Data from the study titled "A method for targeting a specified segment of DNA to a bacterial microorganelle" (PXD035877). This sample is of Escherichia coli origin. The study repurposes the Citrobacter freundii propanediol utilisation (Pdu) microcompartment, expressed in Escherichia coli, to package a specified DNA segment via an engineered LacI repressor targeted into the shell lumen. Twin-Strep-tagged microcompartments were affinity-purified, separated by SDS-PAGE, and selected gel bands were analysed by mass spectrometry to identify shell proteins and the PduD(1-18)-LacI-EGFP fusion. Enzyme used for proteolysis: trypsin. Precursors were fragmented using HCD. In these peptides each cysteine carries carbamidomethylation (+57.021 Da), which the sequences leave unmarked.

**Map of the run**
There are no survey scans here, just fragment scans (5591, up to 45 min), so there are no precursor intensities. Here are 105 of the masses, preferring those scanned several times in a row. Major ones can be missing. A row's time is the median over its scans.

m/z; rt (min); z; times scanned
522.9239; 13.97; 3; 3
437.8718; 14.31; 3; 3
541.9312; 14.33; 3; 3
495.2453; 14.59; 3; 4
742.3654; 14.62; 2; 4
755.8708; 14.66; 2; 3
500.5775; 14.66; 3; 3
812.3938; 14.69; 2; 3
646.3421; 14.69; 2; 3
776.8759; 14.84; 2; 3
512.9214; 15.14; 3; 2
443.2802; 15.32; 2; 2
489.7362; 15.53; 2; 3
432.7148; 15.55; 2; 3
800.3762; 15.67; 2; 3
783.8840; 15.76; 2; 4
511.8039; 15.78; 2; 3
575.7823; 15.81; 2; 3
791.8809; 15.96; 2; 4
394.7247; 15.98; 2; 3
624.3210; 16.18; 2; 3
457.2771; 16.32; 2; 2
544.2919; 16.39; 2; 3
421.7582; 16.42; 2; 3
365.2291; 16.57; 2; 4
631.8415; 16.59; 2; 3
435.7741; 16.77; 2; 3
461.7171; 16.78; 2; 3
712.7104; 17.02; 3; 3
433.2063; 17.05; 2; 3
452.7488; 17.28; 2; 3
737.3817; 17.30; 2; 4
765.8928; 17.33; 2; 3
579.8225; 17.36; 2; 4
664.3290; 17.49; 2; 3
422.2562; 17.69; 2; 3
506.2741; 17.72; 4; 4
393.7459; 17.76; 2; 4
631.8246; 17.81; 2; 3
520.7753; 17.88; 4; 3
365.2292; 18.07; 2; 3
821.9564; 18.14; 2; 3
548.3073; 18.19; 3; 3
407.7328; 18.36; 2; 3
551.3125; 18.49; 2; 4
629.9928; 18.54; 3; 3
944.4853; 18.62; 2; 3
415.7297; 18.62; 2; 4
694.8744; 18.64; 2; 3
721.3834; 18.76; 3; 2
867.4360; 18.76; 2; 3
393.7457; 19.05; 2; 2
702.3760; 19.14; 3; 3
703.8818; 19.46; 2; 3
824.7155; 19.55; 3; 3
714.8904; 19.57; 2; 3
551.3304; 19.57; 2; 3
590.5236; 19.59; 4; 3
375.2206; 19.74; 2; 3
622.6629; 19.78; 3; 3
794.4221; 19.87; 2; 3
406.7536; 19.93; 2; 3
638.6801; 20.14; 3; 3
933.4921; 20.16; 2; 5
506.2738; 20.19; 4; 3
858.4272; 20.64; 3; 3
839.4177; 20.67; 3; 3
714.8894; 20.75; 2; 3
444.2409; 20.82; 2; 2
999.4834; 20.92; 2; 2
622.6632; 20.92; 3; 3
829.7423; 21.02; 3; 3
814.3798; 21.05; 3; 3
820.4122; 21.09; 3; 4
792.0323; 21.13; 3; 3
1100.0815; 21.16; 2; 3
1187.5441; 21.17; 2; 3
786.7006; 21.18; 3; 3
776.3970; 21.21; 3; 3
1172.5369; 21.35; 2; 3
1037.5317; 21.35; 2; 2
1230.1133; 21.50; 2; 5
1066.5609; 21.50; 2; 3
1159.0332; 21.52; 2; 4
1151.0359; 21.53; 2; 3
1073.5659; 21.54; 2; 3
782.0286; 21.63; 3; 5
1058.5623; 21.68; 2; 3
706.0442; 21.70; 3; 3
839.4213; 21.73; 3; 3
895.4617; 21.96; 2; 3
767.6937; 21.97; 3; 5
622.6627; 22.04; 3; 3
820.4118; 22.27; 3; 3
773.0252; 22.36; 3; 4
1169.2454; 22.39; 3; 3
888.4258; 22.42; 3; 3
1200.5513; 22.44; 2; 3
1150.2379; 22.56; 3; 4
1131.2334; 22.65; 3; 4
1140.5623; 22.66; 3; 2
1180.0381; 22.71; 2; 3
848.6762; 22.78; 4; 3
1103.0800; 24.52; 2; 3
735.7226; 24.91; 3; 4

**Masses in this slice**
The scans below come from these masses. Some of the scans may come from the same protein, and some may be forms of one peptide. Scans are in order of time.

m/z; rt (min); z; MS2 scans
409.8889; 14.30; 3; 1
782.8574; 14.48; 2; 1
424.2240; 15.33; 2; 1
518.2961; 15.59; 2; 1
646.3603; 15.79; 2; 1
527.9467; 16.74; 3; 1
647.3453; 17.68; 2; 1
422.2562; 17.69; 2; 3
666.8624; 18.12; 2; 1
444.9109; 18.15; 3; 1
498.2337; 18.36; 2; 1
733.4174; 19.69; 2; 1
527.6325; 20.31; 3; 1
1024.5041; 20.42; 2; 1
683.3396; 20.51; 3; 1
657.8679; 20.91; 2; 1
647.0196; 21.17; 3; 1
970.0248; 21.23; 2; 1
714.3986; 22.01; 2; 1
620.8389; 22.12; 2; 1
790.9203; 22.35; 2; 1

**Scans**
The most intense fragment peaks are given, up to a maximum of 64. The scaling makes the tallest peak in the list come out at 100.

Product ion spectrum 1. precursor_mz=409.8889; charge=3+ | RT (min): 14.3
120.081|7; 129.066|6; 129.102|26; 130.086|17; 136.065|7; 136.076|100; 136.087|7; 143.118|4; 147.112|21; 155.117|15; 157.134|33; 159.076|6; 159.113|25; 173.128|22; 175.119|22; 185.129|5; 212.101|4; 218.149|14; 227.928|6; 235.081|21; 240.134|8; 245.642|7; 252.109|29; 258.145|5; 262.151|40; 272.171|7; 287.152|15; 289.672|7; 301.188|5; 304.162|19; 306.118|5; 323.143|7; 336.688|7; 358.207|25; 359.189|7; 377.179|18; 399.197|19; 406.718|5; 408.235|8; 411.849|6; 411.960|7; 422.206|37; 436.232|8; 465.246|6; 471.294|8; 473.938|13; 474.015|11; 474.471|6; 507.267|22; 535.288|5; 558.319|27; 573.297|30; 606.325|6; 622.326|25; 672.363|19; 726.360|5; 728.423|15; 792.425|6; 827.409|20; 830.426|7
Top candidate: ALNHAVSLGM(ox)AK
Probability: 99%
Competing matches: none
Labelled peaks: 422.206 y(4); 157.134 a(2); 558.319 y(6)-CH4SO; 129.102 y(1)-H2O; 622.326 y(6); 358.207 y(4)-CH4SO; 507.267 b(5); 147.112 y(1); 130.086 y(1)-NH3; 218.149 y(2); 471.294 y(5)-CH4SO; 436.232 b(4); 408.235 a(4); 240.134 int AVS-H2O; 323.143 int NHA; 465.246 y(9) 2+; 792.425 y(8); 535.288 y(5); 301.188 y(3)-CH4SO; 258.145 int AVS; 185.129 b(2)

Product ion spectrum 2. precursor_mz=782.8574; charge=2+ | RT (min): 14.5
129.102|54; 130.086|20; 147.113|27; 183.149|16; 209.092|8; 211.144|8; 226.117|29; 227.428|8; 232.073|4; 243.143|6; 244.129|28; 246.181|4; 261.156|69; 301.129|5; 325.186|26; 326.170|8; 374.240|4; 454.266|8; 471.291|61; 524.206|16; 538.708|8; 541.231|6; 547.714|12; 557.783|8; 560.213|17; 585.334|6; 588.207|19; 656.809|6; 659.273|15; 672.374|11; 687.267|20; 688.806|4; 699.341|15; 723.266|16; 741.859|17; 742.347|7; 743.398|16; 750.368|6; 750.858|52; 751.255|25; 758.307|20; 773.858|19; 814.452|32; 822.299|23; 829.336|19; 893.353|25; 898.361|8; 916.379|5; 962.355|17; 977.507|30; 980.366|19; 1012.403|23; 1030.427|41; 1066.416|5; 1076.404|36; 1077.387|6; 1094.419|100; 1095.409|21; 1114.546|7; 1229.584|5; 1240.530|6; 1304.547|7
Top candidate: STM(ox)DHYAASNPLNK
Probability: 99%
Competing matches: none
Labelled peaks: 1094.419 b(10); 261.156 y(2); 471.291 y(4); 129.102 y(1)-H2O; 750.858 p-CH4SO 2+; 1076.404 b(10)-H2O; 814.452 y(8); 977.507 y(9); 244.129 y(2)-NH3; 147.113 y(1); 325.186 int NPL; 893.353 b(8); 822.299 b(7); 130.086 y(1)-NH3; 687.267 b(6)-CH4SO; 758.307 b(7)-CH4SO; 773.858 p-H2O 2+; 588.207 b(5); 980.366 b(9); 962.355 b(9)-H2O; 560.213 a(5); 743.398 y(7); 524.206 b(5)-CH4SO; 183.149 int PL-CO; 547.714 b(10) 2+; 672.374 y(6); 211.144 int PL; 557.783 y(10) 2+; 538.708 b(10)-H2O 2+; 454.266 y(4)-NH3; 1304.547 b(12); 1114.546 y(10); 1077.387 b(10)-NH3; 243.143 y(2)-H2O; 585.334 y(5); 916.379 b(9)-CH4SO; 301.129 int HY; 1229.584 y(11); 374.240 y(3); 688.806 y(12) 2+

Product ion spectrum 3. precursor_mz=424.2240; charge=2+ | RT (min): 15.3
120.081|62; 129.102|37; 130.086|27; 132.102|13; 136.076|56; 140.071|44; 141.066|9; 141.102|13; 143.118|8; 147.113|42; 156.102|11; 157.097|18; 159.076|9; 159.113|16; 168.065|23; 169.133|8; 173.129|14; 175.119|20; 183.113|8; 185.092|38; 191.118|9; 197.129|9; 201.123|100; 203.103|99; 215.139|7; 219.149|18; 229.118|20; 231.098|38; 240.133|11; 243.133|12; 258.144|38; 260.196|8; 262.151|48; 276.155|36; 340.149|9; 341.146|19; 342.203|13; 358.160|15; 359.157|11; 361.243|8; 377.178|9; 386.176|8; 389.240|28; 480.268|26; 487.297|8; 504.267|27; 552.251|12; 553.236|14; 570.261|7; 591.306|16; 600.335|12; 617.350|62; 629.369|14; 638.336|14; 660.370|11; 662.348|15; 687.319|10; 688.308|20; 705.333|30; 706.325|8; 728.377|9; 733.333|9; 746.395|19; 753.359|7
Top candidate: TELDIEK
Probability: 99%
Competing matches: none
Labelled peaks: 203.103 a(2); 617.350 y(5); 147.113 y(1); 258.144 y(2)-H2O; 231.098 b(2); 129.102 y(1)-H2O; 276.155 y(2); 389.240 y(3); 130.086 y(1)-NH3; 504.267 y(4); 746.395 y(6); 358.160 int ELD; 342.203 int LDI; 728.377 y(6)-H2O; 340.149 int ELD-H2O

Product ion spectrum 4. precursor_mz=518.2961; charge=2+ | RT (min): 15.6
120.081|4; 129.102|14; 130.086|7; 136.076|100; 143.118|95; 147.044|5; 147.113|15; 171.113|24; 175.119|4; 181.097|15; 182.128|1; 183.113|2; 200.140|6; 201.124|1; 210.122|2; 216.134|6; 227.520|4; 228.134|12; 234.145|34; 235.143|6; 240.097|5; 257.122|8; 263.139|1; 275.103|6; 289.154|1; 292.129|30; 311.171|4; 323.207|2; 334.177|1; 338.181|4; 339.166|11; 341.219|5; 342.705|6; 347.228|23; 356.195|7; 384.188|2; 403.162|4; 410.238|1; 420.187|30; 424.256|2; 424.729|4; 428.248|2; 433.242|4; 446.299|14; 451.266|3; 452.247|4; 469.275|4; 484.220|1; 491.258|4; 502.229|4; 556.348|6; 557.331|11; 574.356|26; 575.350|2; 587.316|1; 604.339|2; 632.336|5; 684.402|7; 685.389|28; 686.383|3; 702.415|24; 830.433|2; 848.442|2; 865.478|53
Top candidate: AVYQQVISK
Probability: 99%
Competing matches: none
Labelled peaks: 136.076 Imm-Y; 143.118 a(2); 865.478 y(7); 234.145 y(2); 292.129 int YQ; 420.187 int YQQ; 685.389 y(6)-NH3; 574.356 y(5); 171.113 b(2); 702.415 y(6); 347.228 y(3); 147.113 y(1); 446.299 y(4); 129.102 y(1)-H2O; 228.134 int QV; 557.331 y(5)-NH3; 257.122 int QQ; 130.086 y(1)-NH3; 356.195 int QQV; 684.402 y(6)-H2O; 235.143 int VY-CO; 556.348 y(5)-H2O; 216.134 y(2)-H2O; 200.140 int QV-CO; 342.705 y(6)-H2O 2+; 341.219 int QVI; 424.729 y(7)-NH3 2+; 469.275 int QQVI; 433.242 y(7) 2+; 428.248 int QVIS; 183.113 int IS-H2O; 201.124 int IS; 263.139 int VY; 334.177 b(3)

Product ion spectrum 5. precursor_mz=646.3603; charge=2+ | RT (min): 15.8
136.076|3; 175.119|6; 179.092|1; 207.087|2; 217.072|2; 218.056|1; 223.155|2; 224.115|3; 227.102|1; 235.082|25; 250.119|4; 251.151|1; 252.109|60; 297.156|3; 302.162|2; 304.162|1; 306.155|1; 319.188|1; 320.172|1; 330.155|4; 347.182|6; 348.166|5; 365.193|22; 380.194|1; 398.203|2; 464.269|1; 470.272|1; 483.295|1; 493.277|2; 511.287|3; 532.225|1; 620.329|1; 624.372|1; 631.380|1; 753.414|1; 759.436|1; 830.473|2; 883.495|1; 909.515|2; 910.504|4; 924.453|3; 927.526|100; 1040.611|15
Top candidate: NHIPAQTLIER
Probability: 99%
Competing matches: none
Labelled peaks: 927.526 y(8); 252.109 b(2); 235.082 b(2)-NH3; 365.193 b(3); 1040.611 y(9); 347.182 b(3)-H2O; 175.119 y(1); 348.166 b(3)-NH3; 910.504 y(8)-NH3; 224.115 a(2); 297.156 int PAQ; 511.287 int PAQTL; 830.473 y(7); 909.515 y(8)-H2O; 398.203 int PAQT; 223.155 int HI-CO; 464.269 y(8) 2+; 624.372 int PAQTLI; 631.380 y(5); 759.436 y(6); 251.151 int HI; 304.162 y(2)

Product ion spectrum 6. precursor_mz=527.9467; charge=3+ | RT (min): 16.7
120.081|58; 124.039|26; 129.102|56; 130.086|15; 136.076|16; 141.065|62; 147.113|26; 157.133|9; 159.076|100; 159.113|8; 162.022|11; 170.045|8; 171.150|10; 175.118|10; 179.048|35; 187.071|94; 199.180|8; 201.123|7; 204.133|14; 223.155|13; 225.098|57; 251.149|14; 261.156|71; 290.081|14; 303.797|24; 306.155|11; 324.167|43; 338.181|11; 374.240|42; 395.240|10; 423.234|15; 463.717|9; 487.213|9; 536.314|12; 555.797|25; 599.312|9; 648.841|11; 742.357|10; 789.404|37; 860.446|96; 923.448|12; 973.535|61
Top candidate: GEVVSHIASDNVLGGK
Probability: 99%
Competing matches: none
Labelled peaks: 159.076 a(2); 860.446 y(9); 187.071 b(2); 261.156 y(3); 973.535 y(10); 225.098 int SH; 129.102 y(1)-H2O; 324.167 int VSH; 374.240 y(4); 789.404 y(8); 147.113 y(1); 555.797 y(11) 2+; 130.086 y(1)-NH3; 423.234 int VVSH; 251.149 int HI; 204.133 y(2); 223.155 int HI-CO; 338.181 int SHI; 306.155 int VSH-H2O; 648.841 y(13) 2+; 599.312 y(12) 2+

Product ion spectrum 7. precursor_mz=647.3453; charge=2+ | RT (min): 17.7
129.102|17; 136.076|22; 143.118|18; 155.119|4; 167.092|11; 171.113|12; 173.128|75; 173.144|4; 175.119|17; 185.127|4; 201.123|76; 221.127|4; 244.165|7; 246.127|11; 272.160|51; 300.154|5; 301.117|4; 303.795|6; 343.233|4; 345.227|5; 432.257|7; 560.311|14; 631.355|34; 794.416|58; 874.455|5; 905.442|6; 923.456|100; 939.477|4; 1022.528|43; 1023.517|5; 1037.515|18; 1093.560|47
Top candidate: SLAVEYAQSGIR
Probability: 99%
Competing matches: none
Labelled peaks: 923.456 y(8); 201.123 b(2); 173.128 a(2); 794.416 y(7); 272.160 b(3); 1093.560 y(10); 1022.528 y(9); 631.355 y(6); 136.076 Imm-Y; 143.118 int AV-CO; 175.119 y(1); 560.311 y(5); 171.113 int AV; 432.257 y(4); 244.165 a(3); 905.442 y(8)-H2O; 345.227 y(3); 300.154 int AVE; 185.127 int LA

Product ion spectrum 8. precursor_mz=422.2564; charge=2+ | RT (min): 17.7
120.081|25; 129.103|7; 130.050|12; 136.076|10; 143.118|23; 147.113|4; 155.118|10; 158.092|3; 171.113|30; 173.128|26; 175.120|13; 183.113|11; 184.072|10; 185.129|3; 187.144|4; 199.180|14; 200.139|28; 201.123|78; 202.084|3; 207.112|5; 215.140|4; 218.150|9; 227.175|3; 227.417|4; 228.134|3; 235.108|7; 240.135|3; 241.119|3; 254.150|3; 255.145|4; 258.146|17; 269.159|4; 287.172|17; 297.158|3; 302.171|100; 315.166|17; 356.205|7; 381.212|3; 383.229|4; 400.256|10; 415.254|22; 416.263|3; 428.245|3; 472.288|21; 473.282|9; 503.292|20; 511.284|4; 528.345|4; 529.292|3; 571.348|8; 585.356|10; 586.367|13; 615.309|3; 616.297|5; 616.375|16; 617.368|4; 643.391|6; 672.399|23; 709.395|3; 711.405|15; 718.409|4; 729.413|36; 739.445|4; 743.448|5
Top candidate: EKLANLR
Probability: 25%
Competing matches: none
Labelled peaks: 258.146 b(2); 175.120 y(1); 586.367 y(5); 473.282 y(4); 241.119 b(2)-NH3; 158.092 y(1)-NH3; 240.135 b(2)-H2O

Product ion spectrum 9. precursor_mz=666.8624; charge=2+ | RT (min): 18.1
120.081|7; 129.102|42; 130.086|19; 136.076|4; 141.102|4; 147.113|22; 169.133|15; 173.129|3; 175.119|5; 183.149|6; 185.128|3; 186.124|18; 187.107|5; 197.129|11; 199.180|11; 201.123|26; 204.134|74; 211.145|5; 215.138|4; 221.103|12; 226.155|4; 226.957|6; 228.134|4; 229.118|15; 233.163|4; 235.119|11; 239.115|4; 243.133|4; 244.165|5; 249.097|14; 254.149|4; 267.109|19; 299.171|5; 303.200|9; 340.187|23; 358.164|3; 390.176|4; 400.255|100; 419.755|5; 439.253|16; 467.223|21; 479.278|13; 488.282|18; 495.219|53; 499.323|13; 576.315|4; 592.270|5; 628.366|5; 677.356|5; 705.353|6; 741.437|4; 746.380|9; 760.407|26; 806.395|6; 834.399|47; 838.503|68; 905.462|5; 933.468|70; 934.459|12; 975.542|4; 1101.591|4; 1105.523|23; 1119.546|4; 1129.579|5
Top candidate: DLEHPIEVPVGK
Probability: 99%
Competing matches: none
Labelled peaks: 400.255 y(4); 204.134 y(2); 933.468 b(8); 838.503 y(8); 495.219 b(4); 834.399 b(7); 129.102 y(1)-H2O; 201.123 a(2); 340.187 int PIE; 147.113 y(1); 467.223 a(4); 130.086 y(1)-NH3; 267.109 int EH; 488.282 y(9) 2+; 186.124 y(2)-H2O; 439.253 int PIEV; 229.118 b(2); 169.133 int VP-CO; 249.097 int EH-H2O; 479.278 y(9)-H2O 2+; 499.323 y(5); 235.119 int HP; 197.129 int VP; 303.200 y(3); 183.149 int PI-CO; 705.353 b(6); 211.145 int PI; 419.755 y(8) 2+; 187.107 y(2)-NH3; 628.366 y(6); 677.356 a(6); 1129.579 b(10); 592.270 b(5); 239.115 int EH-CO; 243.133 int LE; 254.149 int PVG; 1101.591 a(10); 215.138 int LE-CO; 358.164 b(3)

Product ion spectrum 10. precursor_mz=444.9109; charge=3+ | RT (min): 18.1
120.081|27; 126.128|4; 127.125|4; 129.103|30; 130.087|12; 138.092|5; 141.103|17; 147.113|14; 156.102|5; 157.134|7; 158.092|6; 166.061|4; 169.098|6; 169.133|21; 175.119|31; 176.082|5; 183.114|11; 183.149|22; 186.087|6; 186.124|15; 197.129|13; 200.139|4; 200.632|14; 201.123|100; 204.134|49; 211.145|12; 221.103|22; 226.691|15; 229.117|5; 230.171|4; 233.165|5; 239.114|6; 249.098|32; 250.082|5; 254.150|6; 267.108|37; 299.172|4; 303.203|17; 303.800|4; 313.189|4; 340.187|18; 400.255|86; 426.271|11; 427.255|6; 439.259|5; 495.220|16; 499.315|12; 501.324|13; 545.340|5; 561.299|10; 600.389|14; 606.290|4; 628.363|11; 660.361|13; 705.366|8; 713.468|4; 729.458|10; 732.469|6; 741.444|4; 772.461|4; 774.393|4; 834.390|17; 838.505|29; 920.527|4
The same neutral mass as scan 9, at another charge and at about the same time. Shared peaks include scan 9's b(7), y(1), y(2), y(3), y(4), y(5), y(6) and y(8).
Top candidate: DLEHPIEVPVGK
Probability: 99%
Competing matches: none
Labelled peaks: 201.123 a(2); 400.255 y(4); 204.134 y(2); 267.108 int EH; 249.098 int EH-H2O; 129.103 y(1)-H2O; 838.505 y(8); 183.149 int PI-CO; 169.133 int VP-CO; 340.187 int PIE; 303.203 y(3); 834.390 b(7); 495.220 b(4); 186.124 y(2)-H2O; 200.632 y(4) 2+; 147.113 y(1); 197.129 int VP; 499.315 y(5); 130.087 y(1)-NH3; 211.145 int PI; 628.363 y(6); 705.366 b(6); 239.114 int EH-CO; 254.150 int PVG; 229.117 b(2); 741.444 y(7)

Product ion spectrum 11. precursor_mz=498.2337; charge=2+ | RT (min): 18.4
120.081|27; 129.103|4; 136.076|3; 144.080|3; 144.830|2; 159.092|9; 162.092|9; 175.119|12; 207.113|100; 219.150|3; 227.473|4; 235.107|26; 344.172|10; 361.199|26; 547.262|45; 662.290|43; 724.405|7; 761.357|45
Top candidate: SFVDGEWR
Probability: 99%
Competing matches: none
Labelled peaks: 207.113 a(2); 547.262 y(4); 761.357 y(6); 662.290 y(5); 120.081 Imm-F; 361.199 y(2); 235.107 b(2); 175.119 y(1); 344.172 y(2)-NH3; 159.092 Imm-W

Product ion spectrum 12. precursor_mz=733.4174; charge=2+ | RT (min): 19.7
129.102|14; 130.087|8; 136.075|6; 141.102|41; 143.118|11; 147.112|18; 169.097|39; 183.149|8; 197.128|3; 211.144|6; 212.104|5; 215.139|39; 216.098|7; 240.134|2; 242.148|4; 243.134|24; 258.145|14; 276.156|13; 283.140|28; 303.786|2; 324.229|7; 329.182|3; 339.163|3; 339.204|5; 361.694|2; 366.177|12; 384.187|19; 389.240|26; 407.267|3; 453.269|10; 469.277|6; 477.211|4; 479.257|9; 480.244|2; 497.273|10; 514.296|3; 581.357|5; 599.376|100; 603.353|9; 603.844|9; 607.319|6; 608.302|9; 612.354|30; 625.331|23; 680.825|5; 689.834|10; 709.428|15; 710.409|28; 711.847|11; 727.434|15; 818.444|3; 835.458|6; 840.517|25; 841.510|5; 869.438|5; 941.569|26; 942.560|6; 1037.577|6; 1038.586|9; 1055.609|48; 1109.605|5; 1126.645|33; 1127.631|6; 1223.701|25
Top candidate: LEPANTLQPILEK
Probability: 99%
Competing matches: none
Labelled peaks: 599.376 y(5); 1055.609 y(9); 141.102 int PA-CO; 169.097 int PA; 215.139 a(2); 1126.645 y(10); 612.354 y(11) 2+; 283.140 int PAN; 710.409 y(6)-NH3; 389.240 y(3); 941.569 y(8); 840.517 y(7); 1223.701 y(11); 243.134 b(2); 625.331 int PANTLQ; 384.187 int PANT; 147.112 y(1); 727.434 y(6); 709.428 y(6)-H2O; 258.145 y(2)-H2O; 129.102 y(1)-H2O; 276.156 y(2); 453.269 int PILE; 497.273 int PANTL; 608.302 b(6)-H2O; 1038.586 y(9)-NH3; 603.353 y(11)-H2O 2+; 603.844 y(11)-NH3 2+; 183.149 int PI-CO; 130.087 y(1)-NH3; 324.229 int PIL; 216.098 int NT; 211.144 int PI; 339.204 int LQP; 242.148 int LQ; 329.182 int NTL

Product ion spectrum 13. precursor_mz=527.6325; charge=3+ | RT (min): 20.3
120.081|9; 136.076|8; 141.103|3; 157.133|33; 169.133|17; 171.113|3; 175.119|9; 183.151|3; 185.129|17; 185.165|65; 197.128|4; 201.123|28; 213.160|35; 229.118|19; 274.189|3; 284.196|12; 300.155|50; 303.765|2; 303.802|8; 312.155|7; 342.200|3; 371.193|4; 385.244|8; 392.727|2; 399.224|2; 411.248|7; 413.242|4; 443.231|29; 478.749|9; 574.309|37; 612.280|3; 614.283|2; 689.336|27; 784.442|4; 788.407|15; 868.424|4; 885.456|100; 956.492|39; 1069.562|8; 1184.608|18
Top candidate: LVAIDIAPVDYHVR
Probability: 99%
Competing matches: none
Labelled peaks: 885.456 y(7); 185.165 a(2); 300.155 int AID; 956.492 y(8); 574.309 y(4); 213.160 b(2); 157.133 int AI-CO; 443.231 y(7) 2+; 201.123 int ID-CO; 689.336 y(5); 229.118 int ID; 1184.608 y(10); 169.133 int PV-CO; 185.129 int AI; 788.407 y(6); 284.196 b(3); 175.119 y(1); 478.749 y(8) 2+; 136.076 Imm-Y; 1069.562 y(9); 411.248 y(3); 312.155 int PVD; 197.128 int PV; 413.242 int AIDI; 868.424 y(7)-NH3; 342.200 int IDI; 274.189 y(2); 612.280 int PVDYH; 171.113 int VA; 399.224 int VAID

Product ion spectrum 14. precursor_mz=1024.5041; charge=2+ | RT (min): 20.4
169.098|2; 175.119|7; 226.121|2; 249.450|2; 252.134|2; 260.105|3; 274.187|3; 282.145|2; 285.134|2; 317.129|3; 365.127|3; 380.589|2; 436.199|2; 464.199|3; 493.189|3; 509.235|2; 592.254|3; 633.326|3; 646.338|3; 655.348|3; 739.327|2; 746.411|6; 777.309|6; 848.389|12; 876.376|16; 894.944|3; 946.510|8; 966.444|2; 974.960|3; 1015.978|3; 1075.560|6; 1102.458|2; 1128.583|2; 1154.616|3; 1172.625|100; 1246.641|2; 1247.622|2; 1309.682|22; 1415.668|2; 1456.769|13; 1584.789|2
Top candidate: VCGFQFHPESILTTQGAR
Probability: 99%
Competing matches: none
Labelled peaks: 1172.625 y(11); 1309.682 y(12); 876.376 b(7); 1456.769 y(13); 848.389 a(7); 175.119 y(1); 746.411 y(7); 1075.560 y(10); 1015.978 p-NH3 2+; 592.254 b(5); 317.129 b(3); 655.348 y(12) 2+; 464.199 b(4); 646.338 y(12)-H2O 2+; 633.326 y(6); 260.105 b(2); 894.944 y(16) 2+; 974.960 y(17) 2+; 365.127 int CGF; 1154.616 y(11)-H2O; 1584.789 y(14); 1415.668 b(12); 966.444 y(17)-NH3 2+; 1102.458 b(9); 436.199 a(4); 739.327 b(6); 285.134 int FH

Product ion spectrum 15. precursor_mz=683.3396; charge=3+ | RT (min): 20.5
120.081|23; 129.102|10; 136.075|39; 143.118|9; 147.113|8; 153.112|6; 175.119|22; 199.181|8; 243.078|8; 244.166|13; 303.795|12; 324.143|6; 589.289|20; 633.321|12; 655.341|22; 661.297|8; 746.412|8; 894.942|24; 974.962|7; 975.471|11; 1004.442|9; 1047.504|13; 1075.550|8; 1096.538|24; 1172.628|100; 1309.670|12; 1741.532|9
The same neutral mass as scan 14, in a different charge state and at about the same time. Shared peaks include that scan's y(6), y(7), y(10), y(11), y(12), y(12) 2+, y(16) 2+ and y(17) 2+.
Top candidate: VCGFQFHPESILTTQGAR
Probability: 90%
Competing matches: none
Labelled peaks: 1172.628 y(11); 894.942 y(16) 2+; 120.081 Imm-F; 655.341 y(12) 2+; 175.119 y(1); 633.321 y(6); 1309.670 y(12); 975.471 y(17) 2+ M+1; 746.412 y(7); 1075.550 y(10); 974.962 y(17) 2+

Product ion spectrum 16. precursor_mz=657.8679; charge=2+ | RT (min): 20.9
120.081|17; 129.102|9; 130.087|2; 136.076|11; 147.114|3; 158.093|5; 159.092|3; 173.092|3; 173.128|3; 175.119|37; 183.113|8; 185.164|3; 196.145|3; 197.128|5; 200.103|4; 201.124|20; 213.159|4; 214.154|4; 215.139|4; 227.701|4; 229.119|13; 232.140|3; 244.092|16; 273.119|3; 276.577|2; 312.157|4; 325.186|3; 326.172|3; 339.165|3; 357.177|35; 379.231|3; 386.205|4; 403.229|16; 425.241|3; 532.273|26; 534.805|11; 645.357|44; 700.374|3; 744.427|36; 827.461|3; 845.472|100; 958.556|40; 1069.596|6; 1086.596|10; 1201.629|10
Top candidate: LDQLTVIELDR
Probability: 99%
Competing matches: none
Labelled peaks: 845.472 y(7); 645.357 y(5); 958.556 y(8); 175.119 y(1); 744.427 y(6); 357.177 b(3); 532.273 y(4); 201.124 a(2); 244.092 int DQ; 403.229 y(3); 229.119 b(2); 534.805 y(9)-H2O 2+; 1201.629 y(10); 1069.596 y(9)-NH3; 158.093 y(1)-NH3; 197.128 int LT-H2O; 215.139 int LT; 213.159 int VI; 386.205 y(3)-NH3; 827.461 y(7)-H2O; 339.165 b(3)-H2O; 185.164 int VI-CO; 273.119 y(2)-NH3

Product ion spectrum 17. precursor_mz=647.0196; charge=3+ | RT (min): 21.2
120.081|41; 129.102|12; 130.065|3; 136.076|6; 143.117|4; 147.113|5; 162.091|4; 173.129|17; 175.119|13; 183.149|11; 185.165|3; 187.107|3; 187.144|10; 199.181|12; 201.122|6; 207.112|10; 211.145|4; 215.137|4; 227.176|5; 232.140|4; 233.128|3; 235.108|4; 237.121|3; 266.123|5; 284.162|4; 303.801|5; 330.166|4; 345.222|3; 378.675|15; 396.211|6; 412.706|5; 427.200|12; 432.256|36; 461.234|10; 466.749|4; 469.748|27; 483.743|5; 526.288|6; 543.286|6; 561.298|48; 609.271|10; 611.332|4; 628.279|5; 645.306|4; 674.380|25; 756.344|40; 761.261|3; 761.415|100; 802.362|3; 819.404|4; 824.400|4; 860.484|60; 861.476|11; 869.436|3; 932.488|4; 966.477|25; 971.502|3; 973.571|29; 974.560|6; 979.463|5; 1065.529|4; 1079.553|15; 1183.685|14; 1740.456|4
Top candidate: FSQQHQPLLVSLESLGR
Probability: 99%
Competing matches: none
Labelled peaks: 761.415 y(7); 860.484 y(8); 561.298 y(5); 120.081 Imm-F; 756.344 b(6); 432.256 y(4); 973.571 y(9); 674.380 y(6); 966.477 b(8); 173.129 int SL-CO; 1079.553 b(9); 378.675 b(6) 2+; 175.119 y(1); 199.181 int LL-CO; 427.200 b(7) 2+; 183.149 int PL-CO; 207.112 a(2); 201.122 int SL; 543.286 y(5)-H2O; 628.279 b(5); 227.176 int LL; 483.743 b(8) 2+; 266.123 int QH; 211.145 int PL; 235.108 b(2); 330.166 int SLE; 232.140 y(2); 345.222 y(3); 187.107 int VS

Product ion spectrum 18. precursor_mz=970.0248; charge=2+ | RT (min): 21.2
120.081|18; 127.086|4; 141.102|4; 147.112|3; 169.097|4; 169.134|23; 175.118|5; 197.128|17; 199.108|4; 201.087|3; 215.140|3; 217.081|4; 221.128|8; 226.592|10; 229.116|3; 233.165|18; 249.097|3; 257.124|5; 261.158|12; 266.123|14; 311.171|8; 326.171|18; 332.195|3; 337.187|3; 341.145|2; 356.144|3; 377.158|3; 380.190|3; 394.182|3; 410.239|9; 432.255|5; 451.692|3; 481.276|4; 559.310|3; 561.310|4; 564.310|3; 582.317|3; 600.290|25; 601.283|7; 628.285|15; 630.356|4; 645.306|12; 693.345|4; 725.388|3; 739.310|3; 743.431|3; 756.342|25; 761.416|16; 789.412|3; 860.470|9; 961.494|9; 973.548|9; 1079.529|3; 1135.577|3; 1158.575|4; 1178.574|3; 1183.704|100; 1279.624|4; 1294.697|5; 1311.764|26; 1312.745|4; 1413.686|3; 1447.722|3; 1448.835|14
Same neutral mass as scan 17, in a different charge state and at about the same time. Shared peaks include that scan's b(5), b(6), y(1), y(4), y(7) and y(8).
Top candidate: FSQQHQPLLVSLESLGR
Probability: 99%
Competing matches: none
Labelled peaks: 1183.704 y(11); 1311.764 y(12); 600.290 a(5); 756.342 b(6); 120.081 Imm-F; 761.416 y(7); 628.285 b(5); 266.123 int QH; 1448.835 y(13); 961.494 p-NH3 2+; 860.470 y(8); 175.118 y(1); 432.255 y(4); 257.124 int QQ; 217.081 int ES; 394.182 int QQH; 739.310 b(6)-NH3; 789.412 b(14)-NH3 2+

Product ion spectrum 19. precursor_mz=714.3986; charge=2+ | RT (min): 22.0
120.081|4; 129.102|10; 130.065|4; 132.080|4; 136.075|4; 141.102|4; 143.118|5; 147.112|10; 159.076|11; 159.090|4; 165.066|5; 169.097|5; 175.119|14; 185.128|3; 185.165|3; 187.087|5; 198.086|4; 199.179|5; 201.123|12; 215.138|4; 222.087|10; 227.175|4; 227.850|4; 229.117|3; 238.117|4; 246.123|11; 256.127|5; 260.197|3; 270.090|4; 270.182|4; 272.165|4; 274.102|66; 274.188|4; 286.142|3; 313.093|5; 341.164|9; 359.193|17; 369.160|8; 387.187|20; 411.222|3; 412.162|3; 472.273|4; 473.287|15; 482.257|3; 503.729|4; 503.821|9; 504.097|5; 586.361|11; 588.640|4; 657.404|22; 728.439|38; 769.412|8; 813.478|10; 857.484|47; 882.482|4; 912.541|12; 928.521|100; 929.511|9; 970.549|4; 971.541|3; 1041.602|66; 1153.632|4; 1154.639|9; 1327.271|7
Top candidate: TGDILAEAALGLQR
Probability: 99%
Competing matches: none
Labelled peaks: 928.521 y(9); 274.102 b(3); 1041.602 y(10); 857.484 y(8); 728.439 y(7); 657.404 y(6); 387.187 b(4); 359.193 a(4); 473.287 y(4); 175.119 y(1); 201.123 int DI-CO; 586.361 y(5); 159.076 b(2); 199.179 int IL-CO; 227.175 int IL; 229.117 int DI; 482.257 b(5)-H2O; 185.128 int LA

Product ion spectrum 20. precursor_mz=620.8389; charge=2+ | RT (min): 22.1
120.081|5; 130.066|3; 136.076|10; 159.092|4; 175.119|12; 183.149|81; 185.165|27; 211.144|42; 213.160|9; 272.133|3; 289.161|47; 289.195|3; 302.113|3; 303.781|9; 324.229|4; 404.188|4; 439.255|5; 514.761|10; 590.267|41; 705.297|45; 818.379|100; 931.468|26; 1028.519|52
Top candidate: VLPIIDWDNR
Probability: 99%
Competing matches: none
Labelled peaks: 818.379 y(6); 183.149 int LP-CO; 1028.519 y(8); 289.161 y(2); 705.297 y(5); 211.144 int LP; 590.267 y(4); 185.165 a(2); 931.468 y(7); 175.119 y(1); 514.761 y(8) 2+; 213.160 b(2); 439.255 int PIID; 404.188 y(3); 324.229 int LPI; 159.092 Imm-W; 302.113 int DW; 272.133 y(2)-NH3

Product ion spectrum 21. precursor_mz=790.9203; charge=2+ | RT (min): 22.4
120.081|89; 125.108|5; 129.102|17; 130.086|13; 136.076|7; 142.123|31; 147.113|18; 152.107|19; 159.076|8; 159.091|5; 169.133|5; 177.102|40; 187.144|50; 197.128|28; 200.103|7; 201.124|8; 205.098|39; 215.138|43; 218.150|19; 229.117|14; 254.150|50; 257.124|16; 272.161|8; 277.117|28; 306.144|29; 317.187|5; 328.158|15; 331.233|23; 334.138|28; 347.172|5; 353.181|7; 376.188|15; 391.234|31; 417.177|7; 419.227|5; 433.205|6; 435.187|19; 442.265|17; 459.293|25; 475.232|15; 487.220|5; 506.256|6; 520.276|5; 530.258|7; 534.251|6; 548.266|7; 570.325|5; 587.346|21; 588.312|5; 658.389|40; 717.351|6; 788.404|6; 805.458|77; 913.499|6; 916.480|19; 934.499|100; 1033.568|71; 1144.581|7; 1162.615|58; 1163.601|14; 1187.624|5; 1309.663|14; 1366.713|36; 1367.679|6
Top candidate: LTGFEVEFAQQLAK
Probability: 99%
Competing matches: none
Labelled peaks: 934.499 y(8); 120.081 Imm-F; 805.458 y(7); 1033.568 y(9); 1162.615 y(10); 254.150 b(3)-H2O; 187.144 a(2); 215.138 b(2); 177.102 int GF-CO; 658.389 y(6); 205.098 int GF; 1366.713 y(12); 391.234 a(4); 306.144 int TGF; 277.117 int FE; 334.138 int GFE; 197.128 b(2)-H2O; 459.293 y(4); 331.233 y(3); 587.346 y(5); 218.150 y(2); 435.187 int TGFE; 916.480 y(8)-H2O; 147.113 y(1); 442.265 y(4)-NH3; 129.102 y(1)-H2O; 257.124 int QQ; 475.232 int FAQQ; 376.188 int FEV; 229.117 int EV; 1309.663 y(11); 130.086 y(1)-NH3; 272.161 b(3); 201.124 y(2)-NH3; 159.076 int TG; 200.103 int AQ; 548.266 b(5); 530.258 b(5)-H2O; 1144.581 y(10)-H2O; 433.205 int GFEV; 570.325 y(5)-NH3; 347.172 int FAQ; 419.227 b(4); 520.276 a(5)

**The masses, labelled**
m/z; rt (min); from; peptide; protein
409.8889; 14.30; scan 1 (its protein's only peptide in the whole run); ALNHAVSLGM(ox)AK; queC (rests on one peptide)
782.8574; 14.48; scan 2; STM(ox)DHYAASNPLNK; cydB
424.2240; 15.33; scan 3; TELDIEK; grpE
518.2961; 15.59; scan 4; AVYQQVISK; cpoB
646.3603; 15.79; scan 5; NHIPAQTLIER; trpGD
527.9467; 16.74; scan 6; GEVVSHIASDNVLGGK; rbsB
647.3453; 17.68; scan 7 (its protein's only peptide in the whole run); SLAVEYAQSGIR; ucpA (rests on one peptide)
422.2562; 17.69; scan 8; EKLANLR (only a guess); -
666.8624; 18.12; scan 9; DLEHPIEVPVGK; atpD
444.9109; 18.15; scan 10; DLEHPIEVPVGK; atpD
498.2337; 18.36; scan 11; SFVDGEWR; ybfF
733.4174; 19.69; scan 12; LEPANTLQPILEK; trpGD
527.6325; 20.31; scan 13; LVAIDIAPVDYHVR; ybfF
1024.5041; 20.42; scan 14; VCGFQFHPESILTTQGAR; trpGD
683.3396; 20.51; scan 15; VCGFQFHPESILTTQGAR; trpGD
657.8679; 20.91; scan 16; LDQLTVIELDR; rsmA
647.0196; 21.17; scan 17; FSQQHQPLLVSLESLGR; phoU
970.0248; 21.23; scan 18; FSQQHQPLLVSLESLGR; phoU
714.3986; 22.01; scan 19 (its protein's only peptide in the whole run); TGDILAEAALGLQR; ygeA (rests on one peptide)
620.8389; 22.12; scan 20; VLPIIDWDNR; cysH
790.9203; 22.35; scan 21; LTGFEVEFAQQLAK; tcyJ

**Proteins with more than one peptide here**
- Scans 5, 12, 14 and 15: 3 peptides of Bifunctional protein TrpGD (trpGD, P00904). These scans cover residues 33-43, 164-181 and 194-206 of its 531 residues.
- Scans 11 and 13: 2 peptides of Esterase YbfF (ybfF, P75736). These scans cover residues 109-122 and 165-172 of its 254 residues.